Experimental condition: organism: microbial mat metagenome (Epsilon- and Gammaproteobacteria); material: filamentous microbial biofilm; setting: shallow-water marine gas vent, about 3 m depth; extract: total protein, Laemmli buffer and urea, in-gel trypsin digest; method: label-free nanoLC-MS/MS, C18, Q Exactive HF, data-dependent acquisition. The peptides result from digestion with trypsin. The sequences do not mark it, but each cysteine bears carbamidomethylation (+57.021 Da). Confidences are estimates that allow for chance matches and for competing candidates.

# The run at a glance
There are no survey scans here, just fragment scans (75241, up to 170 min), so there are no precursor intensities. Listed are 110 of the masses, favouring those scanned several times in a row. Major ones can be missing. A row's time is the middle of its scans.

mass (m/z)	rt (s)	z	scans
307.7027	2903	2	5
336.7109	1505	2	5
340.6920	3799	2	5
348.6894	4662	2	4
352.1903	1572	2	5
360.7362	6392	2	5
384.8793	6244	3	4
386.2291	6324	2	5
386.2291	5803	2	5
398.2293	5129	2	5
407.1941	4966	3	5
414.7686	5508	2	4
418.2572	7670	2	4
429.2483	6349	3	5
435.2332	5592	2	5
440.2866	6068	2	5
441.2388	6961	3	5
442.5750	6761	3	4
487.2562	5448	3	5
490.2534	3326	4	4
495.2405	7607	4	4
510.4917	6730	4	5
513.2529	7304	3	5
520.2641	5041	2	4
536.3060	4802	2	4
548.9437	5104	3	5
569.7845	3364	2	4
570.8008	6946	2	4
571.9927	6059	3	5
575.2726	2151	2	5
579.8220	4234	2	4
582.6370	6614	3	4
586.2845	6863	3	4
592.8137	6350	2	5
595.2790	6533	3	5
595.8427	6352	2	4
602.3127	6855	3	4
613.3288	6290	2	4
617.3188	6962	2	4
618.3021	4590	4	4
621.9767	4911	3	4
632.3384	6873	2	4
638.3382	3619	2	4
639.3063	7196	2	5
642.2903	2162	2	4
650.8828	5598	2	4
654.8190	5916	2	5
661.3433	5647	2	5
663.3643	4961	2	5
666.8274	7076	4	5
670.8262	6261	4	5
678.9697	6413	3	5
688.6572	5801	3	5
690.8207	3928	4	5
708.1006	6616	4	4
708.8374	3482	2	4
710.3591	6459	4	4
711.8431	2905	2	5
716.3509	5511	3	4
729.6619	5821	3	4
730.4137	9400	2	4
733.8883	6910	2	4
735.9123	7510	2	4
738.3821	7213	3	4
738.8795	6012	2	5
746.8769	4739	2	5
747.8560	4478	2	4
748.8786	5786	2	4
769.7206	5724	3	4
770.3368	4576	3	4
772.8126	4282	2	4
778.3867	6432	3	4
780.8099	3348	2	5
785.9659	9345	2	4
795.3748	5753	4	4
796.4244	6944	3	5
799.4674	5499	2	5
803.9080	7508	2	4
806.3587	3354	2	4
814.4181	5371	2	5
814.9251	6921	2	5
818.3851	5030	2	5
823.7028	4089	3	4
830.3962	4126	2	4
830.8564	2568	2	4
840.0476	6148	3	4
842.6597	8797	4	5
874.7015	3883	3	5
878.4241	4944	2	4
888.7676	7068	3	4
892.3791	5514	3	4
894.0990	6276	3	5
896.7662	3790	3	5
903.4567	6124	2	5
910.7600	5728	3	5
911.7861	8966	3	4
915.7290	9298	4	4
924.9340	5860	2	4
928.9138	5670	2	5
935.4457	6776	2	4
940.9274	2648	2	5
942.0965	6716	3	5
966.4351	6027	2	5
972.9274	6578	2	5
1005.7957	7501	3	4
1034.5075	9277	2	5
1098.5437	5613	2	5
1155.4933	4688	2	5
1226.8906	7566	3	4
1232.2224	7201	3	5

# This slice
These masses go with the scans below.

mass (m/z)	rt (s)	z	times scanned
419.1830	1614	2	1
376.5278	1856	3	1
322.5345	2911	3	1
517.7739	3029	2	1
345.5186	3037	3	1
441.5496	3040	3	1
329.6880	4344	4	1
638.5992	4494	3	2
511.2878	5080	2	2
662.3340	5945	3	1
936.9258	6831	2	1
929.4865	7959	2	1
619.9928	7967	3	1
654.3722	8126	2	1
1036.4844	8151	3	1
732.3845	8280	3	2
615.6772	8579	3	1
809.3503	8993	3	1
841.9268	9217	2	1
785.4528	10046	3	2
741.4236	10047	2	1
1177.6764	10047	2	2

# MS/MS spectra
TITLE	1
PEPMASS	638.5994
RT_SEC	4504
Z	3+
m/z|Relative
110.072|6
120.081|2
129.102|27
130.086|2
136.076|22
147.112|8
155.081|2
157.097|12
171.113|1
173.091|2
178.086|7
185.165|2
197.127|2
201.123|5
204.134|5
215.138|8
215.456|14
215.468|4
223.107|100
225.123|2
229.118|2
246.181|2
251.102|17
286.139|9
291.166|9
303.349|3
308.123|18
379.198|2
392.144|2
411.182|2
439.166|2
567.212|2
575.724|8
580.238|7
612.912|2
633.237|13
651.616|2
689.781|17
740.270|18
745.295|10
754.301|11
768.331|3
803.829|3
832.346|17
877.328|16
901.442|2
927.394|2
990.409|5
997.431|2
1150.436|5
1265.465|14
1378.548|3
Best hit: unknown

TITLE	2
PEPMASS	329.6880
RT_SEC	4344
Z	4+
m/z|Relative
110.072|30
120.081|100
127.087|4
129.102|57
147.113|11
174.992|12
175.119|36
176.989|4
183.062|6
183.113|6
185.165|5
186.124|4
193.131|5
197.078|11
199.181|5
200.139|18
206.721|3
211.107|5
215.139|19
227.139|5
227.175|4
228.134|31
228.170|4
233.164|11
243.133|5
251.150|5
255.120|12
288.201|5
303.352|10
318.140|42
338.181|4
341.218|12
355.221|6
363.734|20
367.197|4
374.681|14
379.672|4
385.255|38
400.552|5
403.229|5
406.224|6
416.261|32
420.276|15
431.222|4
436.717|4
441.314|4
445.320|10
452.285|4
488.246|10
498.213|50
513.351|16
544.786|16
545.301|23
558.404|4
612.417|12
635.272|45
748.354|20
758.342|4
Best hit: VKLNLIHCYR
How sure: very strong, 99%
Interpreted peaks:
175.119: y1
338.181: y2
498.213: y3
635.272: y4
318.140: y4^2+
748.354: y5
374.681: y5^2+
431.222: y6^2+
488.246: y7^2+
544.786: y8^2+
406.224: y9^3+
228.170: b2
341.218: int(LNL)
110.072: imm(H)

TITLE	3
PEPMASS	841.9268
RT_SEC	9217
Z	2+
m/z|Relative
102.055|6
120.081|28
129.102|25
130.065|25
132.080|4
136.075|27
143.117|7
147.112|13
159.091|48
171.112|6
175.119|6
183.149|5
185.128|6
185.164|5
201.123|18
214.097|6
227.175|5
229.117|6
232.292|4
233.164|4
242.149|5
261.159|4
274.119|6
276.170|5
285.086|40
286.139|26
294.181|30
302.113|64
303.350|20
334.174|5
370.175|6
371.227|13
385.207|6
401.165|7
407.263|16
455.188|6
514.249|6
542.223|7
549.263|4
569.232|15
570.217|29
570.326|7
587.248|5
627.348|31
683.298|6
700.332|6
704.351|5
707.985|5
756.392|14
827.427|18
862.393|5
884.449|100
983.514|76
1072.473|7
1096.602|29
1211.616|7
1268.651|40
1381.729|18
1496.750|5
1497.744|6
Best hit: WDLGDIVGAEGYLFK
How sure: very strong, 99%
Interpreted peaks:
147.112: y1
294.181: y2
407.263: y3
570.326: y4
627.348: y5
756.392: y6
827.427: y7
884.449: y8
983.514: y9
1096.602: y10
1211.616: y11
1268.651: y12
1381.729: y13
1496.750: y14
302.113: b2
587.248: b5
700.332: b6
129.102: y1-H2O
276.170: y2-H2O
569.232: b5-H2O
274.119: a2
143.117: int(LG-CO)
171.112: int(LG)
201.123: int(DL-CO)
229.117: int(DL)
233.164: int(LF-CO)
261.159: int(LF)
286.139: int(DLG)
334.174: int(GYL)
385.207: int(GDIV)
401.165: int(DLGD)
102.055: imm(E)
120.081: imm(F)
136.075: imm(Y)
159.091: imm(W)
1497.744: y14 isotope

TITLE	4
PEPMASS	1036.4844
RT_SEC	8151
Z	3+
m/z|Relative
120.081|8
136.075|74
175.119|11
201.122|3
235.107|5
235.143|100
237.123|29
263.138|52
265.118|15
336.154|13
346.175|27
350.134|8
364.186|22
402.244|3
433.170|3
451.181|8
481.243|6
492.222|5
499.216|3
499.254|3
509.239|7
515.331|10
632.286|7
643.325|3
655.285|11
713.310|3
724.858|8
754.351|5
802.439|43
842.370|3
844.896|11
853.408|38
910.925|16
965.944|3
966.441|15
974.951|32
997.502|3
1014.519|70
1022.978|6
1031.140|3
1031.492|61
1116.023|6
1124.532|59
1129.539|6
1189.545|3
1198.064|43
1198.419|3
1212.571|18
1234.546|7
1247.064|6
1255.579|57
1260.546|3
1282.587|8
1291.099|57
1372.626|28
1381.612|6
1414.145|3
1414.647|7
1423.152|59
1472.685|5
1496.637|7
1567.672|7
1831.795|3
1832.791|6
Best hit: NM(+15.99)FIRPTEEELKN(+0.98)FEPDFVVYNACK
How sure: weak, 40%
Other candidates: N(+0.98)M(+15.99)FIRPTEEELKNFEPDFVVYNACK [very weak, 10%]; anything else [weak, 50%]
Interpreted peaks (top candidate):
492.222: y4
655.285: y5
754.351: y6
1212.571: y10
632.286: b10^2+
120.081: imm(F)
136.075: imm(Y)

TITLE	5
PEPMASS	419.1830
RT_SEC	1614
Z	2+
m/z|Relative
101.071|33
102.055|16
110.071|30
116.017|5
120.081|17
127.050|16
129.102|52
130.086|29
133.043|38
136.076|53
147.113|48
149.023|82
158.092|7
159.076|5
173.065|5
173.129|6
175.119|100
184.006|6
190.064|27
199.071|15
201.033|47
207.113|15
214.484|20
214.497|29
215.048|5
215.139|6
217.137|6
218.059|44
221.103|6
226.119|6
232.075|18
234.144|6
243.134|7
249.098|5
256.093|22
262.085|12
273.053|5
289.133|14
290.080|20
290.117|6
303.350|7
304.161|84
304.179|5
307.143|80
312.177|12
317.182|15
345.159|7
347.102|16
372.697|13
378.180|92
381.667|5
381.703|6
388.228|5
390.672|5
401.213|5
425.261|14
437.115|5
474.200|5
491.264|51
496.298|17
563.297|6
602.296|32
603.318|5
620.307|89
Best hit: GCEIACK
How sure: strong, 95%
Interpreted peaks:
147.113: y1
307.143: y2
378.180: y3
491.264: y4
620.307: y5
390.672: y6^2+
218.059: b2
347.102: b3
129.102: y1-H2O
130.086: y1-NH3
289.133: y2-H2O
290.117: y2-NH3
602.296: y5-H2O
381.667: y6-H2O^2+
190.064: a2
345.159: int(IAC)
474.200: int(CEIA)
102.055: imm(E)
133.043: imm(C(cam))

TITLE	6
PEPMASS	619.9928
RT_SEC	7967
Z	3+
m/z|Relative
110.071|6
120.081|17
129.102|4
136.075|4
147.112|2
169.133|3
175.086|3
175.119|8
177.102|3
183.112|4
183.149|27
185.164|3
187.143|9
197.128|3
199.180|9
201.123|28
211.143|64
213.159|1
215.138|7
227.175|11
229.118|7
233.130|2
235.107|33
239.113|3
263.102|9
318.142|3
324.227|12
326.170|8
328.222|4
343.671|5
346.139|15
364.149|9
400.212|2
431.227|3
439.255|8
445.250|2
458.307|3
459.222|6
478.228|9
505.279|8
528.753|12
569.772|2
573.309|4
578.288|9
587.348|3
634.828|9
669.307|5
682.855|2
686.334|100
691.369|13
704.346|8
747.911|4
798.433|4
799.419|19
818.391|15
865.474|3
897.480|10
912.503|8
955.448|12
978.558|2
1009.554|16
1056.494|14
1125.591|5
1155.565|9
Best hit: DFTILIVTHNMQQAAR
How sure: very strong, 99%
Interpreted peaks:
175.119: y1
445.250: y4
573.309: y5
704.346: y6
818.391: y7
955.448: y8
478.228: y8^2+
1056.494: y9
528.753: y9^2+
1155.565: y10
578.288: y10^2+
634.828: y11^2+
691.369: y12^2+
747.911: y13^2+
798.433: y14^2+
263.102: b2
364.149: b3
569.772: y10-NH3^2+
682.855: y12-NH3^2+
346.139: b3-H2O
459.222: b4-H2O
235.107: a2
328.222: int(TIL)
110.071: imm(H)
120.081: imm(F)

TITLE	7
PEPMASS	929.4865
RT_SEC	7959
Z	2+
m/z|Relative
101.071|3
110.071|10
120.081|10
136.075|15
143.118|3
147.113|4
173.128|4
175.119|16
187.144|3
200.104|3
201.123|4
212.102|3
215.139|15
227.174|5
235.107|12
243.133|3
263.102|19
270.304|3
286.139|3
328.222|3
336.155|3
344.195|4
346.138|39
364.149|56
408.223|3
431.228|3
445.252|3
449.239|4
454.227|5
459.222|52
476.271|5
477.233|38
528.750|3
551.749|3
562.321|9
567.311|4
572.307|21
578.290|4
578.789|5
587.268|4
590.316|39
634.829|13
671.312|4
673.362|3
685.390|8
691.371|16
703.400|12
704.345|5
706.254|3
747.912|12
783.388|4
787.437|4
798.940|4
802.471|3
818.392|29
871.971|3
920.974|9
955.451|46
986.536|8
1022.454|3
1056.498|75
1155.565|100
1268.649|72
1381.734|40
Same neutral mass as scan 6, in a different charge state and at about the same time. Recurring here: scan 6's y8, y9, y9^2+, y10, y10^2+, y11^2+, y12^2+ and y13^2+.
Best hit: DFTILIVTHNMQQAAR
How sure: very strong, 99%
Interpreted peaks:
175.119: y1
445.252: y4
704.345: y6
818.392: y7
955.451: y8
1056.498: y9
528.750: y9^2+
1155.565: y10
578.290: y10^2+
1268.649: y11
634.829: y11^2+
1381.734: y12
691.371: y12^2+
747.912: y13^2+
871.971: y15^2+
263.102: b2
364.149: b3
477.233: b4
590.316: b5
703.400: b6
802.471: b7
346.138: b3-H2O
459.222: b4-H2O
572.307: b5-H2O
685.390: b6-H2O
235.107: a2
336.155: a3
449.239: a4
562.321: a5
920.974: precursor-NH3^2+
173.128: int(VT-CO)
187.144: int(TI-CO)
200.104: int(QA)
201.123: int(VT)
215.139: int(TI)
227.174: int(IL)
328.222: int(TIL)
101.071: imm(Q)
110.071: imm(H)
120.081: imm(F)
578.789: y10^2+ isotope

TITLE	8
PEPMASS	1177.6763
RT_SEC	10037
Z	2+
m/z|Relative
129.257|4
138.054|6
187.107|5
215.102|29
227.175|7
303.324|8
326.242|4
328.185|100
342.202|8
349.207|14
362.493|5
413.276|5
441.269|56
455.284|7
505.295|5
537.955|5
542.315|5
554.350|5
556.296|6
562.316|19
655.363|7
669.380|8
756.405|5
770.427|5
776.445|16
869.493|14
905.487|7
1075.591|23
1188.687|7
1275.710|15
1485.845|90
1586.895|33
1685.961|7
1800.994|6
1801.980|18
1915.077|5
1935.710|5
Best hit: DVLLLDVTPLSLGIETLGGVTTK
How sure: very strong, 99%
Interpreted peaks:
349.207: y3
505.295: y5
562.316: y6
776.445: y8
905.487: y9
1075.591: y11
1188.687: y12
1275.710: y13
1485.845: y15
1586.895: y16
1685.961: y17
1800.994: y18
215.102: b2
328.185: b3
441.269: b4
554.350: b5
669.380: b6
869.493: b8
187.107: a2
413.276: a4
227.175: int(LL)
326.242: int(VLL)
342.202: int(LLD)
455.284: int(LLLD)

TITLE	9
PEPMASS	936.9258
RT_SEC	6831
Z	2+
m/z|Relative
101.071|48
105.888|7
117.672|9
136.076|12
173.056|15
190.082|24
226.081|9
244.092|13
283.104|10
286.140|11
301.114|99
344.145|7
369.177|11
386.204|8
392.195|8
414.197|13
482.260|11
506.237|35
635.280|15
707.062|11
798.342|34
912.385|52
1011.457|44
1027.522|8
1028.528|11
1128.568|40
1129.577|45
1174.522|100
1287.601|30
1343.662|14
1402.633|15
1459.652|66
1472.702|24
Best hit: GDQIGDIYVNYENNMK
How sure: very strong, 99%
Interpreted peaks:
392.195: y3
506.237: y4
635.280: y5
798.342: y6
912.385: y7
1011.457: y8
1174.522: y9
1287.601: y10
1402.633: y11
1459.652: y12
173.056: b2
301.114: b3
414.197: b4
283.104: b3-H2O
386.204: a4
244.092: int(DQ)
286.140: int(IGD)
101.071: imm(Q)
136.076: imm(Y)

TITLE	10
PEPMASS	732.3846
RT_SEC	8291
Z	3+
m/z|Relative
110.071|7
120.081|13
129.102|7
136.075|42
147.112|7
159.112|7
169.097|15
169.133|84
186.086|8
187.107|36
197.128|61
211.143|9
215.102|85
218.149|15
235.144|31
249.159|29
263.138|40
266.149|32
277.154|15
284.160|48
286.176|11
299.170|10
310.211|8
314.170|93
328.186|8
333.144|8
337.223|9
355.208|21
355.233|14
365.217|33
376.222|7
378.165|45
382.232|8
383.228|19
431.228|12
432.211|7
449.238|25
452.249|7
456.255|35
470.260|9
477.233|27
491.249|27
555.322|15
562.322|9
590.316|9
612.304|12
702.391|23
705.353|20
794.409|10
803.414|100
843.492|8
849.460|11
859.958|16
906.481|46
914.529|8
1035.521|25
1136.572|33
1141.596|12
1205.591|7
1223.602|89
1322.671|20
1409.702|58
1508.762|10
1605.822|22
Best hit: VDVYIPVSVSTEGFFVTHAK
How sure: very strong, 99%
Interpreted peaks:
147.112: y1
218.149: y2
355.208: y3
456.255: y4
555.322: y5
702.391: y6
849.460: y7
906.481: y8
1035.521: y9
1136.572: y10
1223.602: y11
612.304: y11^2+
1322.671: y12
1409.702: y13
705.353: y13^2+
1508.762: y14
1605.822: y15
803.414: y15^2+
859.958: y16^2+
215.102: b2
314.170: b3
477.233: b4
590.316: b5
129.102: y1-H2O
1205.591: y11-H2O
794.409: y15-H2O^2+
187.107: a2
286.176: a3
449.238: a4
562.322: a5
169.133: int(PV-CO)
197.128: int(PV)
211.143: int(IP)
235.144: int(VY-CO)
249.159: int(YI-CO)
263.138: int(VY)
266.149: int(PVS-H2O)
277.154: int(YI)
284.160: int(PVS)
310.211: int(IPV)
376.222: int(VYI)
378.165: int(DVY)
383.228: int(PVSV)
470.260: int(PVSVS)
491.249: int(DVYI)
110.071: imm(H)
120.081: imm(F)
136.075: imm(Y)

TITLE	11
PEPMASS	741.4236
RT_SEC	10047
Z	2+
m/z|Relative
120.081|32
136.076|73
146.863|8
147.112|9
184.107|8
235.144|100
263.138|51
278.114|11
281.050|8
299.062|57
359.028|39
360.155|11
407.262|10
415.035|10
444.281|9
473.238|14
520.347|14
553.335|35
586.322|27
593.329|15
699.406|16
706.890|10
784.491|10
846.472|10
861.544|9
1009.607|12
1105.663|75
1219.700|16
Best hit: VYNPFDILLFIK
How sure: strong, 95%
Interpreted peaks:
147.112: y1
407.262: y3
520.347: y4
861.544: y7
1105.663: y9
553.335: y9^2+
1219.700: y10
263.138: b2
360.155: b3-NH3
235.144: a2
278.114: int(YN)
473.238: int(PFDI)
586.322: int(PFDIL)
699.406: int(PFDILL)
120.081: imm(F)
136.076: imm(Y)

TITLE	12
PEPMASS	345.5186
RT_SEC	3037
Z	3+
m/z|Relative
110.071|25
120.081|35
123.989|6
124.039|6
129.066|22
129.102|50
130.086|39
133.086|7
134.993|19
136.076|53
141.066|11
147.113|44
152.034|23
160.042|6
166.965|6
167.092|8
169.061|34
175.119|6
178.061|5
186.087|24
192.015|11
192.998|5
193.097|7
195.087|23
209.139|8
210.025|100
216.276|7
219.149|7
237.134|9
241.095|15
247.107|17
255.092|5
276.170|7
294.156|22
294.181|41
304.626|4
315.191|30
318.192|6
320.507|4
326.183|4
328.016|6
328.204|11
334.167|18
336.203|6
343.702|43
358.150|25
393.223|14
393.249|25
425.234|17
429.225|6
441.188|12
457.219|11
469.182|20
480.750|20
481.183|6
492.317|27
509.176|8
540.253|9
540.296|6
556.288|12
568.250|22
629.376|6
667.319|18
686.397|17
Best hit: GQYGHVVFK
How sure: very strong, 99%
Interpreted peaks:
147.113: y1
294.181: y2
393.249: y3
492.317: y4
629.376: y5
315.191: y5^2+
686.397: y6
343.702: y6^2+
425.234: y7^2+
186.087: b2
129.102: y1-H2O
130.086: y1-NH3
276.170: y2-H2O
480.750: y8-NH3^2+
169.061: b2-NH3
167.092: int(GH-CO)
195.087: int(GH)
209.139: int(HV-CO)
237.134: int(HV)
294.156: int(GHV)
336.203: int(HVV)
358.150: int(YGH)
393.223: int(GHVV)
457.219: int(YGHV)
110.071: imm(H)
120.081: imm(F)
136.076: imm(Y)

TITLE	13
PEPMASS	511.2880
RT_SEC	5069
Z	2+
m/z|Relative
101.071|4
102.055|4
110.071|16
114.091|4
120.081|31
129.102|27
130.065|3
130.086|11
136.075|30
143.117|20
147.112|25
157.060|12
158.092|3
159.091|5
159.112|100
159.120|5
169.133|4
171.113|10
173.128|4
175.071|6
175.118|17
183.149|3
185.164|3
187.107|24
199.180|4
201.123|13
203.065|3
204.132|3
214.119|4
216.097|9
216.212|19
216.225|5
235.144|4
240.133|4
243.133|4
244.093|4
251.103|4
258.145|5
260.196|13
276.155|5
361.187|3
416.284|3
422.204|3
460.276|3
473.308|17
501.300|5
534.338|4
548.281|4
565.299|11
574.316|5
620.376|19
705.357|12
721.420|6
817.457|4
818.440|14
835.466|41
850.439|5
Best hit: SVNTFGGVLK
How sure: very strong, 99%
Interpreted peaks:
147.112: y1
260.196: y2
416.284: y4
473.308: y5
620.376: y6
721.420: y7
835.466: y8
187.107: b2
129.102: y1-H2O
130.086: y1-NH3
817.457: y8-H2O
818.440: y8-NH3
159.112: a2
214.119: int(VN)
216.097: int(NT)
361.187: int(FGGV)
120.081: imm(F)

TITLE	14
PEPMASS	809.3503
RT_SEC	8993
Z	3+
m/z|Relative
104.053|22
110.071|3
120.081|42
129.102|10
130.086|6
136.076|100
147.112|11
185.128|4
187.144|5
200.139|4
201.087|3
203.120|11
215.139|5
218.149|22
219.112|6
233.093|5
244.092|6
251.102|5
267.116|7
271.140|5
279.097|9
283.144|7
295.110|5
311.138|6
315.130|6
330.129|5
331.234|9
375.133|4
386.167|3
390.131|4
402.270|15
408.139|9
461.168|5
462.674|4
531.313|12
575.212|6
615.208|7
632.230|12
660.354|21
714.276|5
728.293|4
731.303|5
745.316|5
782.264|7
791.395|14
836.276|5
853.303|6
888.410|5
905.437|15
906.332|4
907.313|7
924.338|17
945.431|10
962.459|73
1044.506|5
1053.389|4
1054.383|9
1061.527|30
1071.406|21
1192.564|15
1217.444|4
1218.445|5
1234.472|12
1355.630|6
Best hit: none found

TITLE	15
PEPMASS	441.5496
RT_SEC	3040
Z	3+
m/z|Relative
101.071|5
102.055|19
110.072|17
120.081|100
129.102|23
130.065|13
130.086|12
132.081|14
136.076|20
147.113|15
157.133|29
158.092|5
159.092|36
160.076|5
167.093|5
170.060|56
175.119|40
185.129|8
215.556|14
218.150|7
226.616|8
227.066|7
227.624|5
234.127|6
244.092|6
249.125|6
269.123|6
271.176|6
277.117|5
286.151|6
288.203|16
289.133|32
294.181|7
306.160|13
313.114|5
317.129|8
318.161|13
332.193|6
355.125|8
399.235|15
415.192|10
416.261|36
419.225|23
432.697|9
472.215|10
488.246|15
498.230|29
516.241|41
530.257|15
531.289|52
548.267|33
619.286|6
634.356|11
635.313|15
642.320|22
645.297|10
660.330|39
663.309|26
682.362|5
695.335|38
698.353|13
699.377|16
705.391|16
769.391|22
Best hit: ERETFEDQIR
How sure: very strong, 99%
Interpreted peaks:
175.119: y1
288.203: y2
416.261: y3
531.289: y4
660.330: y5
286.151: b2
415.192: b3
516.241: b4
663.309: b5
158.092: y1-NH3
271.176: y2-NH3
399.235: y3-NH3
642.320: y5-H2O
269.123: b2-NH3
498.230: b4-H2O
645.297: b5-H2O
102.055: a1
488.246: a4
635.313: a5
244.092: int(DQ)
249.125: int(TF)
277.117: int(FE)
101.071: imm(Q)
120.081: imm(F)

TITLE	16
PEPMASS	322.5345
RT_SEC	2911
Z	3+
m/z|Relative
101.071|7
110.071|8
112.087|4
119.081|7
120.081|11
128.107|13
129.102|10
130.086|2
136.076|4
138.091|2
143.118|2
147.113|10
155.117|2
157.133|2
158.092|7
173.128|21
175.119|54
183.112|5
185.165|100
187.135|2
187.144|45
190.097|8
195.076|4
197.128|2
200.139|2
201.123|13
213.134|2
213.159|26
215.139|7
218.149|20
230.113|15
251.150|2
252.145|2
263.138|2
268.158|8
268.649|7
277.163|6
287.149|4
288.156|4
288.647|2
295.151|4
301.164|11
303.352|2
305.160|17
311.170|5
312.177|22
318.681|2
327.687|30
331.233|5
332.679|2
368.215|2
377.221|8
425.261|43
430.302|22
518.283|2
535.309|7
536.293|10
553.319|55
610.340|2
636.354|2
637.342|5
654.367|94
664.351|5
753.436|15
Best hit: VIVTQLHR
How sure: very strong, 99%
Interpreted peaks:
175.119: y1
312.177: y2
425.261: y3
213.134: y3^2+
553.319: y4
277.163: y4^2+
654.367: y5
327.687: y5^2+
753.436: y6
377.221: y6^2+
213.159: b2
158.092: y1-NH3
295.151: y2-NH3
535.309: y4-H2O
536.293: y4-NH3
268.649: y4-NH3^2+
636.354: y5-H2O
637.342: y5-NH3
318.681: y5-H2O^2+
368.215: y6-H2O^2+
185.165: a2
173.128: int(VT-CO)
183.112: int(VT-H2O)
201.123: int(VT)
230.113: int(TQ)
251.150: int(LH)
101.071: imm(Q)
110.071: imm(H)
112.087: imm(R-NH3)

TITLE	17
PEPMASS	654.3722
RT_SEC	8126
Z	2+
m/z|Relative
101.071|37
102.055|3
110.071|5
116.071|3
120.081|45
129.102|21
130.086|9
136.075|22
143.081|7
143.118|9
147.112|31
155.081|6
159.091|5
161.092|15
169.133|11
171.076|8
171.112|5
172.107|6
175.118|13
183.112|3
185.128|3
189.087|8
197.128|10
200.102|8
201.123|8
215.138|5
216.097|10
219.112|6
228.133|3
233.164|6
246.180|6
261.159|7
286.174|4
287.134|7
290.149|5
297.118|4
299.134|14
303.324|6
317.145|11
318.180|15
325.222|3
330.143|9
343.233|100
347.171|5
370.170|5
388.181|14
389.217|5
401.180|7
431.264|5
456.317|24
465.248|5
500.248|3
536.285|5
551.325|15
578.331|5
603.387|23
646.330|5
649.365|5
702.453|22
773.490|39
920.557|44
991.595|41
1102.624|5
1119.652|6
Best hit: TSQAFAVFLPVK
How sure: very strong, 99%
Interpreted peaks:
147.112: y1
246.180: y2
343.233: y3
456.317: y4
603.387: y5
702.453: y6
773.490: y7
920.557: y8
991.595: y9
1119.652: y10
189.087: b2
317.145: b3
388.181: b4
129.102: y1-H2O
130.086: y1-NH3
325.222: y3-H2O
1102.624: y10-NH3
171.076: b2-H2O
299.134: b3-H2O
370.170: b4-H2O
161.092: a2
143.118: int(AV-CO)
169.133: int(PV-CO)
171.112: int(AV)
172.107: int(QA-CO)
197.128: int(PV)
200.102: int(QA)
216.097: int(SQ)
219.112: int(AF)
233.164: int(FL-CO)
261.159: int(FL)
287.134: int(SQA)
290.149: int(AFA)
318.180: int(FAV)
347.171: int(QAF)
389.217: int(AFAV)
431.264: int(AVFL)
465.248: int(FAVF)
101.071: imm(Q)
120.081: imm(F)

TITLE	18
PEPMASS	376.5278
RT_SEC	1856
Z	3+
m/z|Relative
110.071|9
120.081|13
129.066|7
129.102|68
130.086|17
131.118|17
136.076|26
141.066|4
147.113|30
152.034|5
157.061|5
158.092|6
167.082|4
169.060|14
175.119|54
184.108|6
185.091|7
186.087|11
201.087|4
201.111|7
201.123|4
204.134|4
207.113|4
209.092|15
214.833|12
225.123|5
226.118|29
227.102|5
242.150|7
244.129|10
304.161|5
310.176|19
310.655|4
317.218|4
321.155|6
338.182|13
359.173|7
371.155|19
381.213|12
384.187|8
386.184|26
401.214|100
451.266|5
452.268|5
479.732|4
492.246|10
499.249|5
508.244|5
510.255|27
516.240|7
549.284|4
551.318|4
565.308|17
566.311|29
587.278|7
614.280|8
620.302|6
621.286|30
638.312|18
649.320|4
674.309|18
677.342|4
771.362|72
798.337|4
Best hit: IDKPSADPER
How sure: very strong, 99%
Interpreted peaks:
175.119: y1
304.161: y2
401.214: y3
201.111: y3^2+
516.240: y4
587.278: y5
674.309: y6
771.362: y7
386.184: y7^2+
158.092: y1-NH3
384.187: y3-NH3
201.123: a2
371.155: int(PSAD)

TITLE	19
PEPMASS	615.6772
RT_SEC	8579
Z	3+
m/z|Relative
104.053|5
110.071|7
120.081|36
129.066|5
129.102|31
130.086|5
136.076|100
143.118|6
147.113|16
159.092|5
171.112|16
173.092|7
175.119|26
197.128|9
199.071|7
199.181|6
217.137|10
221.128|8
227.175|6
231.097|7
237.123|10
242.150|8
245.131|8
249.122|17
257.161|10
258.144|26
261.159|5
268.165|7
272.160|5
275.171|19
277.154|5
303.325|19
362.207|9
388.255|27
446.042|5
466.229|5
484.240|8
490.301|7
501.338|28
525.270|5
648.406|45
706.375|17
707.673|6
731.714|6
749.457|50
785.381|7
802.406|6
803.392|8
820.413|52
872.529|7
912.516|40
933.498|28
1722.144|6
Best hit: KFTLSENIYTFLLQK
How sure: very strong, 99%
Interpreted peaks:
147.113: y1
275.171: y2
388.255: y3
501.338: y4
648.406: y5
749.457: y6
912.516: y7
490.301: b4
706.375: b6
820.413: b7
933.498: b8
129.102: y1-H2O
130.086: y1-NH3
257.161: y2-H2O
258.144: y2-NH3
802.406: b7-H2O
803.392: b7-NH3
199.181: int(LL-CO)
221.128: int(FT-CO)
227.175: int(LL)
242.150: int(LQ)
249.122: int(FT)
261.159: int(FL)
277.154: int(IY)
362.207: int(FTL)
525.270: int(IYTF)
120.081: imm(F)
136.076: imm(Y)

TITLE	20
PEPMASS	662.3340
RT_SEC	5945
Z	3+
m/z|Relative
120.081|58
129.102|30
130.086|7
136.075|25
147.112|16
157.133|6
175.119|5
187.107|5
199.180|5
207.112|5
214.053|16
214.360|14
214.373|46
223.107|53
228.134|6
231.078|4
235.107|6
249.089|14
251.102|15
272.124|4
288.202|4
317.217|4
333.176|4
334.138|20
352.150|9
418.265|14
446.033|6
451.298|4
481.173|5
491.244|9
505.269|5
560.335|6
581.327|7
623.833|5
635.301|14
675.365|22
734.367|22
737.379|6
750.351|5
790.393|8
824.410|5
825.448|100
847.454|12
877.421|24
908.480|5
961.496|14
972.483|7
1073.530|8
Best hit: KYIDDVLNFSDN(+0.98)GKVEK
How sure: strong, 95%
Interpreted peaks:
147.112: y1
560.335: y5
675.365: y6
790.393: y7
877.421: y8
635.301: b5
734.367: b6
847.454: b7
961.496: b8
129.102: y1-H2O
130.086: y1-NH3
120.081: imm(F)
136.075: imm(Y)

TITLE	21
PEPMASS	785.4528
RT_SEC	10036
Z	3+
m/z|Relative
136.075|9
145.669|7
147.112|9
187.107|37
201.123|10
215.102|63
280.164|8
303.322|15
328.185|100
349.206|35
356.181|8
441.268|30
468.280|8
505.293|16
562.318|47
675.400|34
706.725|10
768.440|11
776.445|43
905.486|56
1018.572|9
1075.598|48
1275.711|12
The same neutral mass as scan 8, in a different charge state and at about the same time. Shared peaks include that scan's b4, y3, y5, y6, y8, y9, y11 and y13.
Best hit: DVLLLDVTPLSLGIETLGGVTTK
How sure: very strong, 99%
Interpreted peaks:
147.112: y1
349.206: y3
505.293: y5
562.318: y6
675.400: y7
776.445: y8
905.486: y9
1018.572: y10
1075.598: y11
1275.711: y13
215.102: b2
328.185: b3
441.268: b4
768.440: b7
187.107: a2
201.123: int(VT)
468.280: int(PLSLG)

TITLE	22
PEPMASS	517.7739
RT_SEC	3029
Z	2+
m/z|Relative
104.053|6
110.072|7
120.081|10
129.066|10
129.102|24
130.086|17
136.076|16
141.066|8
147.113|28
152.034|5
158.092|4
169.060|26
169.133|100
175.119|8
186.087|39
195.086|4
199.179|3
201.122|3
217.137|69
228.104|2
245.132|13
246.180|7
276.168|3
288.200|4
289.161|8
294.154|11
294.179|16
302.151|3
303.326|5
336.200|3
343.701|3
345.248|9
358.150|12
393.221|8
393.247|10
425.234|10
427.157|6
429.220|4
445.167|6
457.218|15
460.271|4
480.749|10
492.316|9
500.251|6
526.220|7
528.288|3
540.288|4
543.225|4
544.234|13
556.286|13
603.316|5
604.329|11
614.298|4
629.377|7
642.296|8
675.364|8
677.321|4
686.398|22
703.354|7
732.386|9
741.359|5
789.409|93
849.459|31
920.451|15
The same neutral mass as scan 12, at another charge and at about the same time. The peaks in common include scan 12's y1, y2, y3, y4, y5, y6, y6^2+ and y7^2+.
Best hit: GQYGHVVFK
How sure: very strong, 99%
Interpreted peaks:
147.113: y1
294.179: y2
393.247: y3
492.316: y4
629.377: y5
686.398: y6
343.701: y6^2+
849.459: y7
425.234: y7^2+
186.087: b2
543.225: b5
642.296: b6
741.359: b7
129.102: y1-H2O
130.086: y1-NH3
276.168: y2-H2O
480.749: y8-NH3^2+
169.060: b2-NH3
158.092: a2
614.298: a6
294.154: int(GHV)
336.200: int(HVV)
358.150: int(YGH)
393.221: int(GHVV)
457.218: int(YGHV)
110.072: imm(H)
120.081: imm(F)
136.076: imm(Y)

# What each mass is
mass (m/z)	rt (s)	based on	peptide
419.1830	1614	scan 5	GCEIACK
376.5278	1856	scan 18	IDKPSADPER
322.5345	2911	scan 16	VIVTQLHR
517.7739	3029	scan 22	GQYGHVVFK
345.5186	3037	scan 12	GQYGHVVFK
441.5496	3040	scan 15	ERETFEDQIR
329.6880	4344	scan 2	VKLNLIHCYR
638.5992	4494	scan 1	no label
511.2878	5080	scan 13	SVNTFGGVLK
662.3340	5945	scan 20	KYIDDVLNFSDN(+0.98)GKVEK
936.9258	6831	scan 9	GDQIGDIYVNYENNMK
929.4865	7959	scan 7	DFTILIVTHNMQQAAR
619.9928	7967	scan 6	DFTILIVTHNMQQAAR
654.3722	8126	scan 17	TSQAFAVFLPVK
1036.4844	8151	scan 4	NM(+15.99)FIRPTEEELKN(+0.98)FEPDFVVYNACK (only a guess)
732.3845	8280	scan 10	VDVYIPVSVSTEGFFVTHAK
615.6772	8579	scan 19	KFTLSENIYTFLLQK
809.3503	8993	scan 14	no label
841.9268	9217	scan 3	WDLGDIVGAEGYLFK
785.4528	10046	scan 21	DVLLLDVTPLSLGIETLGGVTTK
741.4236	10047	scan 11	VYNPFDILLFIK
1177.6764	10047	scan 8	DVLLLDVTPLSLGIETLGGVTTK